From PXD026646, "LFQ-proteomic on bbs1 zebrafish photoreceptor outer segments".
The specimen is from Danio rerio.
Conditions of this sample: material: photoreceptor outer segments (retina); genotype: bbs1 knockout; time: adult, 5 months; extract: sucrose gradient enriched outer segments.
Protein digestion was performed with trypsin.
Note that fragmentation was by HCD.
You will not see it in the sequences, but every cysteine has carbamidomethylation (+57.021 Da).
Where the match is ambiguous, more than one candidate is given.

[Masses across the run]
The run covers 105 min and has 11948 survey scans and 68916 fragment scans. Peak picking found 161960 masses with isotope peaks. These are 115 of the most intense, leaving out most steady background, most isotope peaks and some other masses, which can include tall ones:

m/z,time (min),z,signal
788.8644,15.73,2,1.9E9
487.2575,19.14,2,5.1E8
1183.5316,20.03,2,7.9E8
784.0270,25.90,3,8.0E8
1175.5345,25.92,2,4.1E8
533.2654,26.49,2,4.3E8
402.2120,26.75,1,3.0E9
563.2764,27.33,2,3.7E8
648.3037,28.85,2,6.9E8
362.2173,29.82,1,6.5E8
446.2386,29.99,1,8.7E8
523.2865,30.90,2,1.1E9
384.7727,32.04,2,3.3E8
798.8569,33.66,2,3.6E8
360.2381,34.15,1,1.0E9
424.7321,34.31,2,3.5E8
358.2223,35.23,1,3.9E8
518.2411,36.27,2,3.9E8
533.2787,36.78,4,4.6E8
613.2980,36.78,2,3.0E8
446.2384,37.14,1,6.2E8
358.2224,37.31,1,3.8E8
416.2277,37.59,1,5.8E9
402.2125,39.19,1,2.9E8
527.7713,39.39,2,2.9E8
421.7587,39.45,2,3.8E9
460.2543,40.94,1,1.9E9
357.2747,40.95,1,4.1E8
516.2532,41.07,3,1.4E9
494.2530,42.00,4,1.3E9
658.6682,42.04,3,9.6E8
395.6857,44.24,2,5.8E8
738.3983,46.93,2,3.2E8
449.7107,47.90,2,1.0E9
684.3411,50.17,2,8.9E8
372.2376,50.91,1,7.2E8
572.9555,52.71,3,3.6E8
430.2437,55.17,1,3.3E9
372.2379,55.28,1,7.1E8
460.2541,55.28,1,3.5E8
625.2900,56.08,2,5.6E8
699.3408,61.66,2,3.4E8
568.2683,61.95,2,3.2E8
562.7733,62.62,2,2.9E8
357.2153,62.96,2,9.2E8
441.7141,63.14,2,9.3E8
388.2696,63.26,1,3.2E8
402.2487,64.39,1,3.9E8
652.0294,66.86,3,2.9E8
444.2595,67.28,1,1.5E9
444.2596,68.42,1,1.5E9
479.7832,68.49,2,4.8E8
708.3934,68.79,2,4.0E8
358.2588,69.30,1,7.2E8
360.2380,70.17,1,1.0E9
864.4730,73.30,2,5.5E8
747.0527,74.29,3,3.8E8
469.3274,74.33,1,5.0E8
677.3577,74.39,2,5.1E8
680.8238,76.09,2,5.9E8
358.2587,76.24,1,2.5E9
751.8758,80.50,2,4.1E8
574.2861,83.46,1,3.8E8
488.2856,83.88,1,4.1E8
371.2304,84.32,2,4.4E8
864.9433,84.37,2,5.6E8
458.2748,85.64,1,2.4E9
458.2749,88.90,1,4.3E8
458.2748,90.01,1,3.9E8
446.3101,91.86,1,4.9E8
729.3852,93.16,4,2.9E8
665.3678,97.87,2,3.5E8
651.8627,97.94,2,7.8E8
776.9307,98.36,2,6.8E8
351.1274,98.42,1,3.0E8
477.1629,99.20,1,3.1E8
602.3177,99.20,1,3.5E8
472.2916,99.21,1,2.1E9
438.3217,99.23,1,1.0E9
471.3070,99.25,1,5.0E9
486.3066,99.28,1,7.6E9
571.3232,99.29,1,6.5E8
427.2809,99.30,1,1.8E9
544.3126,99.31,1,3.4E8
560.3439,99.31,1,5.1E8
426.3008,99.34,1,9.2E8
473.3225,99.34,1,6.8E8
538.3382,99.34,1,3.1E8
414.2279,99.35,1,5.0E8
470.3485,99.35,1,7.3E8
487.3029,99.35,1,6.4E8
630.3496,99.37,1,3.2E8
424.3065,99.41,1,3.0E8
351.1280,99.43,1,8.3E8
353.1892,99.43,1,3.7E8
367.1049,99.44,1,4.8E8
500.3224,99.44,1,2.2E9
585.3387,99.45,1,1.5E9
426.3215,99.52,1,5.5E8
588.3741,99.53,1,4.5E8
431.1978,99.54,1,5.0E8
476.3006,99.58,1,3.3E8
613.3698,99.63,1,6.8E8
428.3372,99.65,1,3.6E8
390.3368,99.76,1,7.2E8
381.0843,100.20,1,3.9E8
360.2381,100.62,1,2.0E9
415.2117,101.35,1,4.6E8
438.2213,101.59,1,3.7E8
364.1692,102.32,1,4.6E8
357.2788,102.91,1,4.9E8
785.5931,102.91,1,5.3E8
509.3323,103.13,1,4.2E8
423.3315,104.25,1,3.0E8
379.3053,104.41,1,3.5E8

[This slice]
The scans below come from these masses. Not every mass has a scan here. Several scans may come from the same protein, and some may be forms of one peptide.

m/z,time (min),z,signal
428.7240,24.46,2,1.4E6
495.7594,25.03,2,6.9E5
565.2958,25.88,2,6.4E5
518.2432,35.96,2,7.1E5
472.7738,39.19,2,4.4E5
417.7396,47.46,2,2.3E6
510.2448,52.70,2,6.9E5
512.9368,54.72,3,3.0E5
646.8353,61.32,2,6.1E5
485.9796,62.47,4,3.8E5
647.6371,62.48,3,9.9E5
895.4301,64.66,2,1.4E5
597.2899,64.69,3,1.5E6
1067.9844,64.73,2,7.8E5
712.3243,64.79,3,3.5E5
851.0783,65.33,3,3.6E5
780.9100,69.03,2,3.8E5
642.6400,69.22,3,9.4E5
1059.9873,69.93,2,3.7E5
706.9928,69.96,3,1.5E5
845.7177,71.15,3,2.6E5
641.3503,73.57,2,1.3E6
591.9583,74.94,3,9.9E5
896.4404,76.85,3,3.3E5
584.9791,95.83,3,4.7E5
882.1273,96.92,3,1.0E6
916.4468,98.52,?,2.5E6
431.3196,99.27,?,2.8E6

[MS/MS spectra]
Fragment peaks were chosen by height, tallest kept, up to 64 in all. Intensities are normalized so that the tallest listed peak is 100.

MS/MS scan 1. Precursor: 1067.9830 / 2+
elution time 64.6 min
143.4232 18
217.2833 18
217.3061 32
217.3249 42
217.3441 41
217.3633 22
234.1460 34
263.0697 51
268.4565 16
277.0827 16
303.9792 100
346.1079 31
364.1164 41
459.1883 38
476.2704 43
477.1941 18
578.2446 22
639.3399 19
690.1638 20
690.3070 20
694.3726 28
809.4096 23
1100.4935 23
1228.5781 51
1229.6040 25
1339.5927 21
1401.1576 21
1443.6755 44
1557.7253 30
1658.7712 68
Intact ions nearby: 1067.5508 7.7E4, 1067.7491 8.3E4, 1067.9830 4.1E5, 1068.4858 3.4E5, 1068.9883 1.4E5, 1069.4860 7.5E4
Matches:
* M[Oxidation]DTITNSQGAYQDAFEISK, probability 99%
Ion assignments:
  1658.7712 y15
  1228.5781 y11
  263.0697 b2
  1443.6755 y13
  476.2704 y4
  364.1164 b3
  459.1883 b4-H2O
  234.1460 y2
  346.1079 b3-H2O
  1557.7253 y14
  694.3726 y6
  809.4096 y7
  578.2446 b5
  1339.5927 y12-NH3
  477.1941 b4

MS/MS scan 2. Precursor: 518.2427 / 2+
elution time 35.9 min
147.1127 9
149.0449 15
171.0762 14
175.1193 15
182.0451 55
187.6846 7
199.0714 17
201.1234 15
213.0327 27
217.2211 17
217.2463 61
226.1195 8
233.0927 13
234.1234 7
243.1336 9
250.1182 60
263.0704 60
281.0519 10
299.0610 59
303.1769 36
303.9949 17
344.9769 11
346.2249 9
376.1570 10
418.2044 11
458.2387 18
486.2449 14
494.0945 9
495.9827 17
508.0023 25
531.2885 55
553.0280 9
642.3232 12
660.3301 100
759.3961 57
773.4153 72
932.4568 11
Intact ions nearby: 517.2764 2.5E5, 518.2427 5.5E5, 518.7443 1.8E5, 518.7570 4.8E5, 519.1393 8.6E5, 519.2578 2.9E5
Matches:
* DM[Oxidation]IELDAGR, probability 99%
Ion assignments:
  660.3301 y6
  773.4153 y7
  263.0704 b2
  531.2885 y5
  303.1769 y3
  199.0714 b2-CH4SO
  175.1193 y1
  486.2449 precursor-CH4SO++
  642.3232 y6-H2O
  418.2044 y4
  376.1570 b3

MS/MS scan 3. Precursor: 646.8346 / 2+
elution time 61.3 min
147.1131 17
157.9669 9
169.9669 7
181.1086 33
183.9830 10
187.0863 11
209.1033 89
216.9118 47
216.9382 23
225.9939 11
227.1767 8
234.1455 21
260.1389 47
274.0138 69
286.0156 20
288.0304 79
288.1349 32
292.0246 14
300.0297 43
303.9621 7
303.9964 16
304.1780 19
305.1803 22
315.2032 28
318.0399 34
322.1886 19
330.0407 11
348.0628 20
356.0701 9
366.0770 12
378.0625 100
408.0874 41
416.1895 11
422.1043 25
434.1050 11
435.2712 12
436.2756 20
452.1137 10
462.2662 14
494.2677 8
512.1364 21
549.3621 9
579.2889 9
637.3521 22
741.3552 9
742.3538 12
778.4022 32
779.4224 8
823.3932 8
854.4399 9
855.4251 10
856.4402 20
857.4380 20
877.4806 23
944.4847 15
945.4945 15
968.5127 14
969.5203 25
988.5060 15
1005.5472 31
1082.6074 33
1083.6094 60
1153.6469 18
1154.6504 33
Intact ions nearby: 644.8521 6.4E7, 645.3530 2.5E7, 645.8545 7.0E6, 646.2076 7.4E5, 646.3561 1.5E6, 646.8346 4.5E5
Matches:
* TWQVTNTFPAK, probability 99%
Ion assignments:
  260.1389 a2
  778.4022 y7
  288.1349 b2
  1005.5472 y9
  315.2032 y3
  877.4806 y8
  147.1131 y1
  988.5060 y9-NH3
  462.2662 y4
  416.1895 b3
  494.2677 y9-H2O++

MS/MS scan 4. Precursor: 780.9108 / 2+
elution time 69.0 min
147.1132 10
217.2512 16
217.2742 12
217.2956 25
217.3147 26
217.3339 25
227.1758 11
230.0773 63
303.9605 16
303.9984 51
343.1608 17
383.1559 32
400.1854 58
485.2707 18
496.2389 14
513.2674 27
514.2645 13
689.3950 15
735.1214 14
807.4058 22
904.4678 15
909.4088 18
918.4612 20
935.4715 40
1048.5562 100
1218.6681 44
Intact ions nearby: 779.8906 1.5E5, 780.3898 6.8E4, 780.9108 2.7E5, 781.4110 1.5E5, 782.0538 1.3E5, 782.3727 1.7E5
Matches:
* DNLGIIQTSTELEK, probability 99%
Ion assignments:
  1048.5562 y9
  230.0773 b2
  400.1854 b4
  1218.6681 y11
  935.4715 y8
  383.1559 b4-NH3
  513.2674 b5
  807.4058 y7
  485.2707 a5
  343.1608 b3
  496.2389 b5-NH3
  227.1758 internal II
  147.1132 y1

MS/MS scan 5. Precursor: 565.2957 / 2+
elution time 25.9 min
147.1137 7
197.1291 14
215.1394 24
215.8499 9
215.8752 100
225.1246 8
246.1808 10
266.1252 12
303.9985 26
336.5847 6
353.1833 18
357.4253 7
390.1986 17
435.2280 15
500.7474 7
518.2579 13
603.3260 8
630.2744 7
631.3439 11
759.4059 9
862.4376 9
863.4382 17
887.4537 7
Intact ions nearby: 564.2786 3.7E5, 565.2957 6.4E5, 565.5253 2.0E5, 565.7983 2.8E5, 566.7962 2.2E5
Matches:
* ELQQLQNEK, probability 99%
Ion assignments:
  215.1394 a2
  353.1833 b3-H2O
  390.1986 y3
  435.2280 y7-H2O++
  518.2579 y4
  631.3439 y5
  759.4059 y6
  225.1246 b2-H2O
  887.4537 y7
  147.1137 y1

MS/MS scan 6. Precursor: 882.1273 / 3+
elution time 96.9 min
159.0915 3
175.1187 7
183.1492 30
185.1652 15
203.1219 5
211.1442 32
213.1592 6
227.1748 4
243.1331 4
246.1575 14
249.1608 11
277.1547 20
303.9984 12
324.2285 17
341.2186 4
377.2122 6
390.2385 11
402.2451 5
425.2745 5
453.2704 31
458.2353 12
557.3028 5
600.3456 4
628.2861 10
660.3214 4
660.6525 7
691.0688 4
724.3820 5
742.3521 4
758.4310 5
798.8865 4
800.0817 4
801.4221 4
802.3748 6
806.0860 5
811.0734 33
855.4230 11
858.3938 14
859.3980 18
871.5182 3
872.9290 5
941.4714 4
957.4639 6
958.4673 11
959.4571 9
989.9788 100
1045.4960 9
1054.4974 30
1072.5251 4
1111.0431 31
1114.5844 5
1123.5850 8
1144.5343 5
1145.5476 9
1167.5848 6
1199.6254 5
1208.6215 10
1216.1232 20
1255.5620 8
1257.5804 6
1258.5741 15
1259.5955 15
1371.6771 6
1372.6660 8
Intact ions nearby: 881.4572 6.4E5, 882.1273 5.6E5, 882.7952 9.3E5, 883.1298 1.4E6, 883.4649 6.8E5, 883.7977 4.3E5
Matches:
* LVPLLEPGDIIIDGGNSEYRDTTR selected as M+1, probability 90%
Ion assignments:
  989.9788 y18++
  811.0734 y22+++
  1111.0431 y20++
  453.2704 internal PLLE
  1054.4974 y19++
  1216.1232 y22++
  324.2285 internal PLL
  185.1652 a2
  855.4230 y15++
  628.2861 y11++
  1045.4960 y19-H2O++
  1255.5620 y11
  175.1187 y1
  377.2122 y3
  213.1592 b2
  1167.5848 y21++
  798.8865 y14++
  742.3521 y13++

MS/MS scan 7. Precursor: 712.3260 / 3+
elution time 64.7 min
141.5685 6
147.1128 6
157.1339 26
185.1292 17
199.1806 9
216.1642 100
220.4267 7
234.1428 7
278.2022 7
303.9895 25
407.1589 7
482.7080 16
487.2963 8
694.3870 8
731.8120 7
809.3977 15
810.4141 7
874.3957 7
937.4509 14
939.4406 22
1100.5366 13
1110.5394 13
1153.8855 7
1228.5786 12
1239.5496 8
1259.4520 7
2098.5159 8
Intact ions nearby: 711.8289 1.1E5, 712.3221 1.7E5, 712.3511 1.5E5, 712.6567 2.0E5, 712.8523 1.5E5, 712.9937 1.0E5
Same neutral mass as scan 1, at another charge and at about the same time. Recurring here: scan 1's y2, y6, y7 and y11.
Matches:
* M[Oxidation]DTITNSQGAYQDAFEISK, probability 90%
Ion assignments:
  809.3977 y7
  937.4509 y8
  1100.5366 y9
  1228.5786 y11
  694.3870 y6
  234.1428 y2
  147.1128 y1

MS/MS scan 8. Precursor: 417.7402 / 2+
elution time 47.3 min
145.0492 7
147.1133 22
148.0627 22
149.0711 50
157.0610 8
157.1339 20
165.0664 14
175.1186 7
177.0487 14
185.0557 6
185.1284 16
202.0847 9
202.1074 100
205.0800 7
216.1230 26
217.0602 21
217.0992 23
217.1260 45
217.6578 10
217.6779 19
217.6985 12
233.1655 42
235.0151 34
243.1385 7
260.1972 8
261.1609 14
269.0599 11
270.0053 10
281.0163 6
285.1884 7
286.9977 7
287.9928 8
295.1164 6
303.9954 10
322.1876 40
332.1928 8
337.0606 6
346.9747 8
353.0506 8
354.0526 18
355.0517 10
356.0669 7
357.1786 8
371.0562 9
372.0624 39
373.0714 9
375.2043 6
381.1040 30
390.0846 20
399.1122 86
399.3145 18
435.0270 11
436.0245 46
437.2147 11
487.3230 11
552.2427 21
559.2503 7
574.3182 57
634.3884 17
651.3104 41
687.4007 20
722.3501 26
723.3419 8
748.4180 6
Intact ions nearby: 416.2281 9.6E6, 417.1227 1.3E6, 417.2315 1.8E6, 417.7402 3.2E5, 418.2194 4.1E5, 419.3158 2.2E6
Matches:
* FLLENAK, probability 60%
Ion assignments:
  574.3182 y5
  233.1655 a2
  147.1133 y1
  687.4007 y6
  261.1609 b2
  332.1928 y3
Likely also present: LAVDDFR/2 at m/z 418.22, with y1 175.1186, b2 185.1284, y2 322.1876, y3 437.2147, y4 552.2427, y5 651.3104, y6 722.3501

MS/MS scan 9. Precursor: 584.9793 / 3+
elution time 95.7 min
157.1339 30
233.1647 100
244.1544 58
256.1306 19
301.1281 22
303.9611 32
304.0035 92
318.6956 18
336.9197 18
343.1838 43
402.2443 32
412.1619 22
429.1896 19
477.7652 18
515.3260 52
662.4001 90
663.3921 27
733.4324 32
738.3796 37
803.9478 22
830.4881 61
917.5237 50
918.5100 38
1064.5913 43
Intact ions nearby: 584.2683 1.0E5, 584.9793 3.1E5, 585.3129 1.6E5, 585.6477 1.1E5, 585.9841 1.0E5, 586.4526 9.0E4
Matches:
* FIQYHFSPAFLNLR, probability 99%
Ion assignments:
  233.1647 a2
  662.4001 y5
  830.4881 y7
  515.3260 y4
  917.5237 y8
  1064.5913 y9
  738.3796 y12-NH3++
  402.2443 y3
  733.4324 y6
  301.1281 internal YH
  256.1306 internal SPA
  429.1896 internal QYH

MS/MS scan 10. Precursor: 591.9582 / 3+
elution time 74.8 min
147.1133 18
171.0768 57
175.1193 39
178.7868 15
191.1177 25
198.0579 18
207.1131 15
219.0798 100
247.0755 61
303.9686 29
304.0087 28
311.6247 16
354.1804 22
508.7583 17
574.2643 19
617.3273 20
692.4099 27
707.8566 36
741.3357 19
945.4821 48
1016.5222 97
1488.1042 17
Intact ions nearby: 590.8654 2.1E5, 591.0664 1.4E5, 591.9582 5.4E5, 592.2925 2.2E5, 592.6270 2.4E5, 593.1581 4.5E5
Matches:
* DMLGGNGIADEYHIIR, probability 90%
Ion assignments:
  219.0798 a2
  1016.5222 y8
  247.0755 b2
  945.4821 y7
  175.1193 y1
  707.8566 y13++
  741.3357 b8-NH3
  508.7583 y8++

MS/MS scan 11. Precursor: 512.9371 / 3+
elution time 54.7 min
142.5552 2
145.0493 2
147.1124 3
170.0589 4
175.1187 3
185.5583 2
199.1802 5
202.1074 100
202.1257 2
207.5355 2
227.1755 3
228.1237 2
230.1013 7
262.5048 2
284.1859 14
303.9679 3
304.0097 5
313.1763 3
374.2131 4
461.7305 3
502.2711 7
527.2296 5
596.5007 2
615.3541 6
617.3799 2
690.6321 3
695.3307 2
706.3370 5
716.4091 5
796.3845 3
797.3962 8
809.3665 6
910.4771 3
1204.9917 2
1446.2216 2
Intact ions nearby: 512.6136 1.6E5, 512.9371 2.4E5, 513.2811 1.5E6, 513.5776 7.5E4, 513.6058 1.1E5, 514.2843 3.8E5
Matches:
* HEM[Oxidation]LPANLLQAQR, probability 99%
Ion assignments:
  502.2711 y4
  615.3541 y5
  809.3665 b7
  527.2296 b4
  374.2131 y3
  461.7305 b8++
  175.1187 y1
  695.3307 b6

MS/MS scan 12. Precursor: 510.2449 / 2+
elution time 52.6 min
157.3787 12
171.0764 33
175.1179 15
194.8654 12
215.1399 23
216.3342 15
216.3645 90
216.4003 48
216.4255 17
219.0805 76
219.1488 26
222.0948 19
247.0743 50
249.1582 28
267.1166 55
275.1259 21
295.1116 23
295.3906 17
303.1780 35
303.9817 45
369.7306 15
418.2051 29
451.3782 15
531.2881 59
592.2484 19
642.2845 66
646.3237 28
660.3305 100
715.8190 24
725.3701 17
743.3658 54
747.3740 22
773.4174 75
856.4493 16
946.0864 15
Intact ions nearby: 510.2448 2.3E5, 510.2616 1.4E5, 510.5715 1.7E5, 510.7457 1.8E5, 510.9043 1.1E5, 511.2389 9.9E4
Relative to scan 2, the neutral mass is about 16.00 Da lighter. Recurring here: that scan's y1, y3, y4, y5, y6 and y7. Shifted by that mass: that scan's b2 to 247.0743.
Matches:
* DMIELDAGR, probability 99%
Ion assignments:
  660.3305 y6
  219.0805 a2
  773.4174 y7
  531.2881 y5
  247.0743 b2
  303.1780 y3
  418.2051 y4
  175.1179 y1

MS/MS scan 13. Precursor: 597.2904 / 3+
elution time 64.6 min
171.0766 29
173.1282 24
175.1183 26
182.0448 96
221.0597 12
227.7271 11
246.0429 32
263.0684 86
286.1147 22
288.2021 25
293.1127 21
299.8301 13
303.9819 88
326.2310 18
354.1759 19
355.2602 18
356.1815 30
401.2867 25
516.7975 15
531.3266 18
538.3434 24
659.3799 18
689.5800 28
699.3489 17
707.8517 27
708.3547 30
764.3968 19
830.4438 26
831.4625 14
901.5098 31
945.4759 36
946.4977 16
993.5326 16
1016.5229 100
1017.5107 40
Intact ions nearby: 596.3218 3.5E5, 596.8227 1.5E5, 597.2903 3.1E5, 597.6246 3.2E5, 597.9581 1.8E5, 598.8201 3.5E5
Compared with scan 10, the neutral mass is about 16.00 Da heavier. Recurring here: that scan's y1, y7 and y13++. Moved by the same mass: that scan's b2 to 263.0684.
Matches:
* DM[Oxidation]LGGNGIADEYHIIR, probability 99%
Ion assignments:
  263.0684 b2
  945.4759 y7
  708.3547 y13++ 13C
  707.8517 y13++
  175.1183 y1
  830.4438 y6
  401.2867 y3
  288.2021 y2
  538.3434 y4
  286.1147 internal GGNG
  764.3968 y14++

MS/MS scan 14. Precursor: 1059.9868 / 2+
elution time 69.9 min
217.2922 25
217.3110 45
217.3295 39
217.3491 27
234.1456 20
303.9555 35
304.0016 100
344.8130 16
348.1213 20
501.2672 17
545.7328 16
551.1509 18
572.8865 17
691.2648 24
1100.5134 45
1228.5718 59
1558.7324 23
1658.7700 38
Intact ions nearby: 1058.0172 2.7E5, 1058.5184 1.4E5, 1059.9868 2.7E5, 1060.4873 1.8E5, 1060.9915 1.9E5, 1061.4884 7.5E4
Against scan 1, this peptide measures about 15.99 Da lighter. The peaks in common include scan 1's y2, y11 and y15. Shifted by that mass: scan 1's b3 to 348.1213.
Matches:
* MDTITNSQGAYQDAFEISK, probability 90%
Ion assignments:
  1228.5718 y11
  1100.5134 y9
  1658.7700 y15
  234.1456 y2
  348.1213 b3

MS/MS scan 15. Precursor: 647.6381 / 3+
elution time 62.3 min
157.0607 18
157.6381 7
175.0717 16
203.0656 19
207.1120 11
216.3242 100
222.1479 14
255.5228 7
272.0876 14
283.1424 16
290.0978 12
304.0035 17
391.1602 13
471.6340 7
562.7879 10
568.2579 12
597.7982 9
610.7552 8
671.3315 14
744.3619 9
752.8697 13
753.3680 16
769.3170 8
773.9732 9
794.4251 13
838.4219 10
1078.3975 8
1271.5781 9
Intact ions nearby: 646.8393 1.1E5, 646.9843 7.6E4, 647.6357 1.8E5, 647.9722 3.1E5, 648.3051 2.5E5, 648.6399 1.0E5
Matches:
* SDSFYFANNTLIM[Oxidation]HHK, probability 90%
Ion assignments:
  203.0656 b2
  175.0717 a2
  753.3680 y12++ 13C
  671.3315 y11++
  272.0876 b3-H2O
  794.4251 y6
  752.8697 y12++
  290.0978 b3
  568.2579 y4
  597.7982 y10++
  744.3619 y12-NH3++

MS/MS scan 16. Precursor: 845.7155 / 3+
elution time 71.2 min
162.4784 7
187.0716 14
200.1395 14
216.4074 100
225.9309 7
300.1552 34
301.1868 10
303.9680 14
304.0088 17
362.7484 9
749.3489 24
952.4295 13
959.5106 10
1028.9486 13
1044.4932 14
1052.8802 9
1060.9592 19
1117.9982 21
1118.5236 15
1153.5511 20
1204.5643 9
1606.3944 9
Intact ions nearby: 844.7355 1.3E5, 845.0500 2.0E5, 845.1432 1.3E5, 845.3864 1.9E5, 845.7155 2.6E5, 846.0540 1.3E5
Matches:
* GEILGCFGLTEPNHGSDPAGM[Oxidation]ETK selected as M+2, probability 60%
Ion assignments:
  300.1552 b3
  749.3489 y7
  1060.9592 y20++
  187.0716 b2
  952.4295 y18++

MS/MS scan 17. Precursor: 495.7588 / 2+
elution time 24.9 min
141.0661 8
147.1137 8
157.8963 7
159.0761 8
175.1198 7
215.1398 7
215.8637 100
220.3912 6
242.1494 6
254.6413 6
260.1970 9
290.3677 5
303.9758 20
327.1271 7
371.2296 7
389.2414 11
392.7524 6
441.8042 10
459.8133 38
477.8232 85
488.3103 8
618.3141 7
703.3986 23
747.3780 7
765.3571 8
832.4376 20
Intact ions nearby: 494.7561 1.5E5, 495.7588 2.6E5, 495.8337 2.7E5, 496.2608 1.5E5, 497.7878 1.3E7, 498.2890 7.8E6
Matches:
* ASESQVELK, probability 99%
Ion assignments:
  703.3986 y6
  832.4376 y7
  389.2414 y3
  260.1970 y2
  159.0761 b2
  147.1137 y1
  488.3103 y4
  141.0661 b2-H2O
  371.2296 y3-H2O

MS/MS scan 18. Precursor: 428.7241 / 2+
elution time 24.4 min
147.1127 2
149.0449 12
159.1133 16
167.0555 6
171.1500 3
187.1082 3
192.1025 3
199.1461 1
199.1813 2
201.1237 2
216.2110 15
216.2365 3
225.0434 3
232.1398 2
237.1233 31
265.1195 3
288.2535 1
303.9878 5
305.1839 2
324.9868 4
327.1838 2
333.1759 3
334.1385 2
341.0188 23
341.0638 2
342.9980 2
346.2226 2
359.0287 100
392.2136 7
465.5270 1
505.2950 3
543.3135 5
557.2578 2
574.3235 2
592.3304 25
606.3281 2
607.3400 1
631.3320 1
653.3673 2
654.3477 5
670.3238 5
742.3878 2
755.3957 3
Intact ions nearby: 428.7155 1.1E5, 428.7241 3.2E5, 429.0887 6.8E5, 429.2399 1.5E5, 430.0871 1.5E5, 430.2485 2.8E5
Matches:
* TYSISGTK, probability 99%
Ion assignments:
  237.1233 a2
  592.3304 y6
  392.2136 y4
  265.1195 b2
  755.3957 y7
  505.2950 y5
  147.1127 y1
  334.1385 b3-H2O
  574.3235 y6-H2O
  305.1839 y3

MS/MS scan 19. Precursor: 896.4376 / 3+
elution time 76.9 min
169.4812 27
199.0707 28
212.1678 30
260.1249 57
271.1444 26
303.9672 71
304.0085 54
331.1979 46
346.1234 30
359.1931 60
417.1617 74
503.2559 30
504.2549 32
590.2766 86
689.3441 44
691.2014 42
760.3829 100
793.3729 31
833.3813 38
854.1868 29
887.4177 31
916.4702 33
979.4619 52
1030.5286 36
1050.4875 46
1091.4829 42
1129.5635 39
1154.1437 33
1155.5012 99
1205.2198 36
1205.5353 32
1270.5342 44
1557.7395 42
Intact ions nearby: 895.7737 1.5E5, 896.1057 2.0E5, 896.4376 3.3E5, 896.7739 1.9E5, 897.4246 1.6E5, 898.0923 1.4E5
Matches:
* DTEAIQEFSGHELVVNGVAVSPDGSK selected as M+2, probability 80%
* DTEAIQ[Deamidated]EFSGHELVVNGVAVSPDGSK selected as M+1, probability 5%
Either deamidation, or the instrument picked a heavier isotope.
Ion assignments for the first candidate:
  760.3829 y8
  590.2766 y6
  417.1617 b4
  689.3441 y7
  916.4702 y10
  346.1234 b3
  199.0707 b2-H2O

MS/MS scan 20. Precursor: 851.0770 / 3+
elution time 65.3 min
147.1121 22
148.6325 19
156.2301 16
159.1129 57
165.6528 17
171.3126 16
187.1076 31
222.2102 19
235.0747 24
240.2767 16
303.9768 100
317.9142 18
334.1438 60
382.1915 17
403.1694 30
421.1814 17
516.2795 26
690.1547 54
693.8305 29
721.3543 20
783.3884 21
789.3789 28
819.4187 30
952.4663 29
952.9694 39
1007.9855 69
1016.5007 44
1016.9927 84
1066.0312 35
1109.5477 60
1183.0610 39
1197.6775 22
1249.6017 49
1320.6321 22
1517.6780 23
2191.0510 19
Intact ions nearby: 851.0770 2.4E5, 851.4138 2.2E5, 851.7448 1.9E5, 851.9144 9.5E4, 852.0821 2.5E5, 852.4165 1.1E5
Matches:
* SVM[Oxidation]SVQSSLVMHPINAYGTEEQK, probability 90%
Ion assignments:
  1007.9855 y18-NH3++
  1109.5477 y20++
  334.1438 b3
  159.1129 a2
  1249.6017 y11
  1016.5007 y18++
  952.9694 y17++ 13C
  1183.0610 y21++
  1066.0312 y19++
  187.1076 b2
  403.1694 b4-H2O
  693.8305 y12++
  952.4663 y17++
  235.0747 internal M[Oxidation]S
  1517.6780 y13
  147.1121 y1
  421.1814 b4

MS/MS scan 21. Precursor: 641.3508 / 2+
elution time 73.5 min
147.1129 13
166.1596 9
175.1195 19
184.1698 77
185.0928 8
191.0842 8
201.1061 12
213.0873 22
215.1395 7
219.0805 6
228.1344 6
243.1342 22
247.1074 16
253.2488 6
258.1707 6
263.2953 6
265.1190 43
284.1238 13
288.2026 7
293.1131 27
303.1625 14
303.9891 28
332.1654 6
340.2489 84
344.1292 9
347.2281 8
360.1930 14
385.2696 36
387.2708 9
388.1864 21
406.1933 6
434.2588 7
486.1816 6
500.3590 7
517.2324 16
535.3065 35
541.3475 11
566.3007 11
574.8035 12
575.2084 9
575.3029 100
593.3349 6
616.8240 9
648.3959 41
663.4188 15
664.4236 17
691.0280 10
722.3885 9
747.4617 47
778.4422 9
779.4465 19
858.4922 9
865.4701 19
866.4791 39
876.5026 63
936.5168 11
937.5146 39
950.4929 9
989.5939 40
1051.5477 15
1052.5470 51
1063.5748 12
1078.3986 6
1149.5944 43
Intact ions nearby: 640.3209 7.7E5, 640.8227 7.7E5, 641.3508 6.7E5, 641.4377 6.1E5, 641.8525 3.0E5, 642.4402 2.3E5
Matches:
* EYIEVITSSIK, probability 99%
Ion assignments:
  876.5026 y8
  747.4617 y7
  265.1190 a2
  648.3959 y6
  989.5939 y9
  535.3065 y5
  293.1131 b2
  388.1864 b3-H2O
  517.2324 b4-H2O
  147.1129 y1
  858.4922 y8-H2O
  347.2281 y3
  434.2588 y4
  406.1933 b3
Likely also present: MPDASDYIVLR/2 at m/z 640.32, with y1 175.1195, y2 288.2026, b3 344.1292, y3 387.2708, y4 500.3590, y5 663.4188, y6 778.4422, y8 936.5168, y9 1051.5477

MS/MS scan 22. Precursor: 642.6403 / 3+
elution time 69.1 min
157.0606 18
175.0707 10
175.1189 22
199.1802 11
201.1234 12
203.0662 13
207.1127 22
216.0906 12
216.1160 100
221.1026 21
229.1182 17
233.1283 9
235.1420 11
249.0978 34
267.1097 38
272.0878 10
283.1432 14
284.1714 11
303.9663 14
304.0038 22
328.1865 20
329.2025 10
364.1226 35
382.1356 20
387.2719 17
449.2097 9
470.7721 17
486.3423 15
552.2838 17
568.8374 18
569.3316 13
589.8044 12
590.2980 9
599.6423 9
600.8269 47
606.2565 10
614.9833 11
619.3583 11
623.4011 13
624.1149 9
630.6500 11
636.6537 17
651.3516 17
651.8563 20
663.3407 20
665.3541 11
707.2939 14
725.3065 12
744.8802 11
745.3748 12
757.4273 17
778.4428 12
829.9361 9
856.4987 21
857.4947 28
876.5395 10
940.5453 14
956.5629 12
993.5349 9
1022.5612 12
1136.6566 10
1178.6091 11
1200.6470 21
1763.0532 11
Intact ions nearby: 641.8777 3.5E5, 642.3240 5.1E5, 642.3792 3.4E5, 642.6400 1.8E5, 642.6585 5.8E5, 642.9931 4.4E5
Matches:
* SDSFYFANNTLIMHHK selected as M+1, probability 90%
Ion assignments:
  663.3407 y11++
  203.0662 b2
  778.4428 y6
  589.8044 y10++
  1178.6091 y10
  284.1714 y2
  744.8802 y12++
  665.3541 y5
  272.0878 b3-H2O
  175.0707 a2
  993.5349 y8

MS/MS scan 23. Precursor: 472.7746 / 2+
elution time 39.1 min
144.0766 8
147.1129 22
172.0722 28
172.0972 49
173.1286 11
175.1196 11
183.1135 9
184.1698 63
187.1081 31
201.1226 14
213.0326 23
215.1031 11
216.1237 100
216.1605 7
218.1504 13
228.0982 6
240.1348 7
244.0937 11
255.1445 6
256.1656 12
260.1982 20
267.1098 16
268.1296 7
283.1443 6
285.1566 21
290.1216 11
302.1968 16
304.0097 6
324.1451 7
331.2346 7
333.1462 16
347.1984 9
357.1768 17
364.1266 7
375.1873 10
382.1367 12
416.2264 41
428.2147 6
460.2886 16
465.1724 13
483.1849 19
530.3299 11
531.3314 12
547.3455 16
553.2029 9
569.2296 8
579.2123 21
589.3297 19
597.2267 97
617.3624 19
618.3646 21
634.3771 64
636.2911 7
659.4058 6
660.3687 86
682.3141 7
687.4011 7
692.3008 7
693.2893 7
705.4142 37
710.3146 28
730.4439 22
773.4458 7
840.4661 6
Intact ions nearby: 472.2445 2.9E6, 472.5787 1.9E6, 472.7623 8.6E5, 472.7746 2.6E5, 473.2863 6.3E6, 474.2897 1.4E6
Matches:
* DVAVQALTK, probability 90%
Ion assignments:
  187.1081 a2
  147.1129 y1
  730.4439 y7
  215.1031 b2
  268.1296 b3-H2O
  659.4058 y6
Likely also present: NGIAELATR/2 at m/z 472.76, with b2 172.0722, y1 175.1196, b3 285.1566, y4 460.2886, y5 589.3297, y6 660.3687

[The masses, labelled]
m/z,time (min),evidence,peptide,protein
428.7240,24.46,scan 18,TYSISGTK,gcdha
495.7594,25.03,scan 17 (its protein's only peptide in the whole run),ASESQVELK,emb (rests on one peptide)
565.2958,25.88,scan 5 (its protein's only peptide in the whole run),ELQQLQNEK,stk10 (rests on one peptide)
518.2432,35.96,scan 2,DM[Oxidation]IELDAGR,unc119c
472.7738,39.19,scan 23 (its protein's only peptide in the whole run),DVAVQALTK,nqo1 (rests on one peptide)
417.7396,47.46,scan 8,FLLENAK (uncertain),-
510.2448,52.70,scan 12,DMIELDAGR,unc119c
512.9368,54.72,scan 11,HEM[Oxidation]LPANLLQAQR,pgd
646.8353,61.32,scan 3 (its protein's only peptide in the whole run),TWQVTNTFPAK,wdr31 (rests on one peptide)
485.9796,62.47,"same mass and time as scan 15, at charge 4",SDSFYFANNTLIM[Oxidation]HHK,unc119c
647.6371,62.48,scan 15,SDSFYFANNTLIM[Oxidation]HHK,unc119c
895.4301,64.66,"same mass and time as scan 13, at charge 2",DM[Oxidation]LGGNGIADEYHIIR,gcdha
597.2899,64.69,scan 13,DM[Oxidation]LGGNGIADEYHIIR,gcdha
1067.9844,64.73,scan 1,M[Oxidation]DTITNSQGAYQDAFEISK,ywhaqa
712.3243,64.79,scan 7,M[Oxidation]DTITNSQGAYQDAFEISK,ywhaqa
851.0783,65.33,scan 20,SVM[Oxidation]SVQSSLVMHPINAYGTEEQK,gcdha
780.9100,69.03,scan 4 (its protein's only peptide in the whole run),DNLGIIQTSTELEK,Glycerol kinase isoform X1 (A0AC58J5W5) (rests on one peptide)
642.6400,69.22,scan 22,SDSFYFANNTLIMHHK selected as M+1,unc119c
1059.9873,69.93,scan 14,MDTITNSQGAYQDAFEISK,ywhaqa
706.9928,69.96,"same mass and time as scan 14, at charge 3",MDTITNSQGAYQDAFEISK,ywhaqa
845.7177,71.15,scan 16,GEILGCFGLTEPNHGSDPAGM[Oxidation]ETK selected as M+2 (uncertain),"gcdha, if the peptide is right"
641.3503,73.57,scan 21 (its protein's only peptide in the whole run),EYIEVITSSIK,brk1 (rests on one peptide)
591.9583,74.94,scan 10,DMLGGNGIADEYHIIR,gcdha
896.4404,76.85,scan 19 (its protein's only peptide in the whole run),DTEAIQEFSGHELVVNGVAVSPDGSK selected as M+2 (uncertain),wdr31 (rests on one peptide)
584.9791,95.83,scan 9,FIQYHFSPAFLNLR,unc119c
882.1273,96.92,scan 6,LVPLLEPGDIIIDGGNSEYRDTTR selected as M+1,pgd
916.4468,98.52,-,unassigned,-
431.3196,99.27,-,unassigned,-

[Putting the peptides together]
- Scans 2, 9, 12, 15 and 22: 3 peptides of Protein unc-119 homolog B-B isoform X8 (unc119c, A0A8M3AR02). These scans cover residues 133-155 and 230-245 of its 261 residues.
- Scans 3 and 19: 2 peptides of WD repeat-containing protein 31 isoform X1 (wdr31, A0AC58JKF1). These scans cover residues 110-135 and 194-204 of its 342 residues.
- Scans 6 and 11: 2 peptides of 6-phosphogluconate dehydrogenase, decarboxylating (pgd, F1Q883). These scans cover residues 116-139 and 463-475 of its 511 residues.
- Scans 10, 13, 18 and 20: 3 peptides of Glutaryl-CoA dehydrogenase, mitochondrial (gcdha, Q6P3I8). These scans cover residues 142-164, 206-213 and 390-405 of its 441 residues. Scan 16 may belong here too.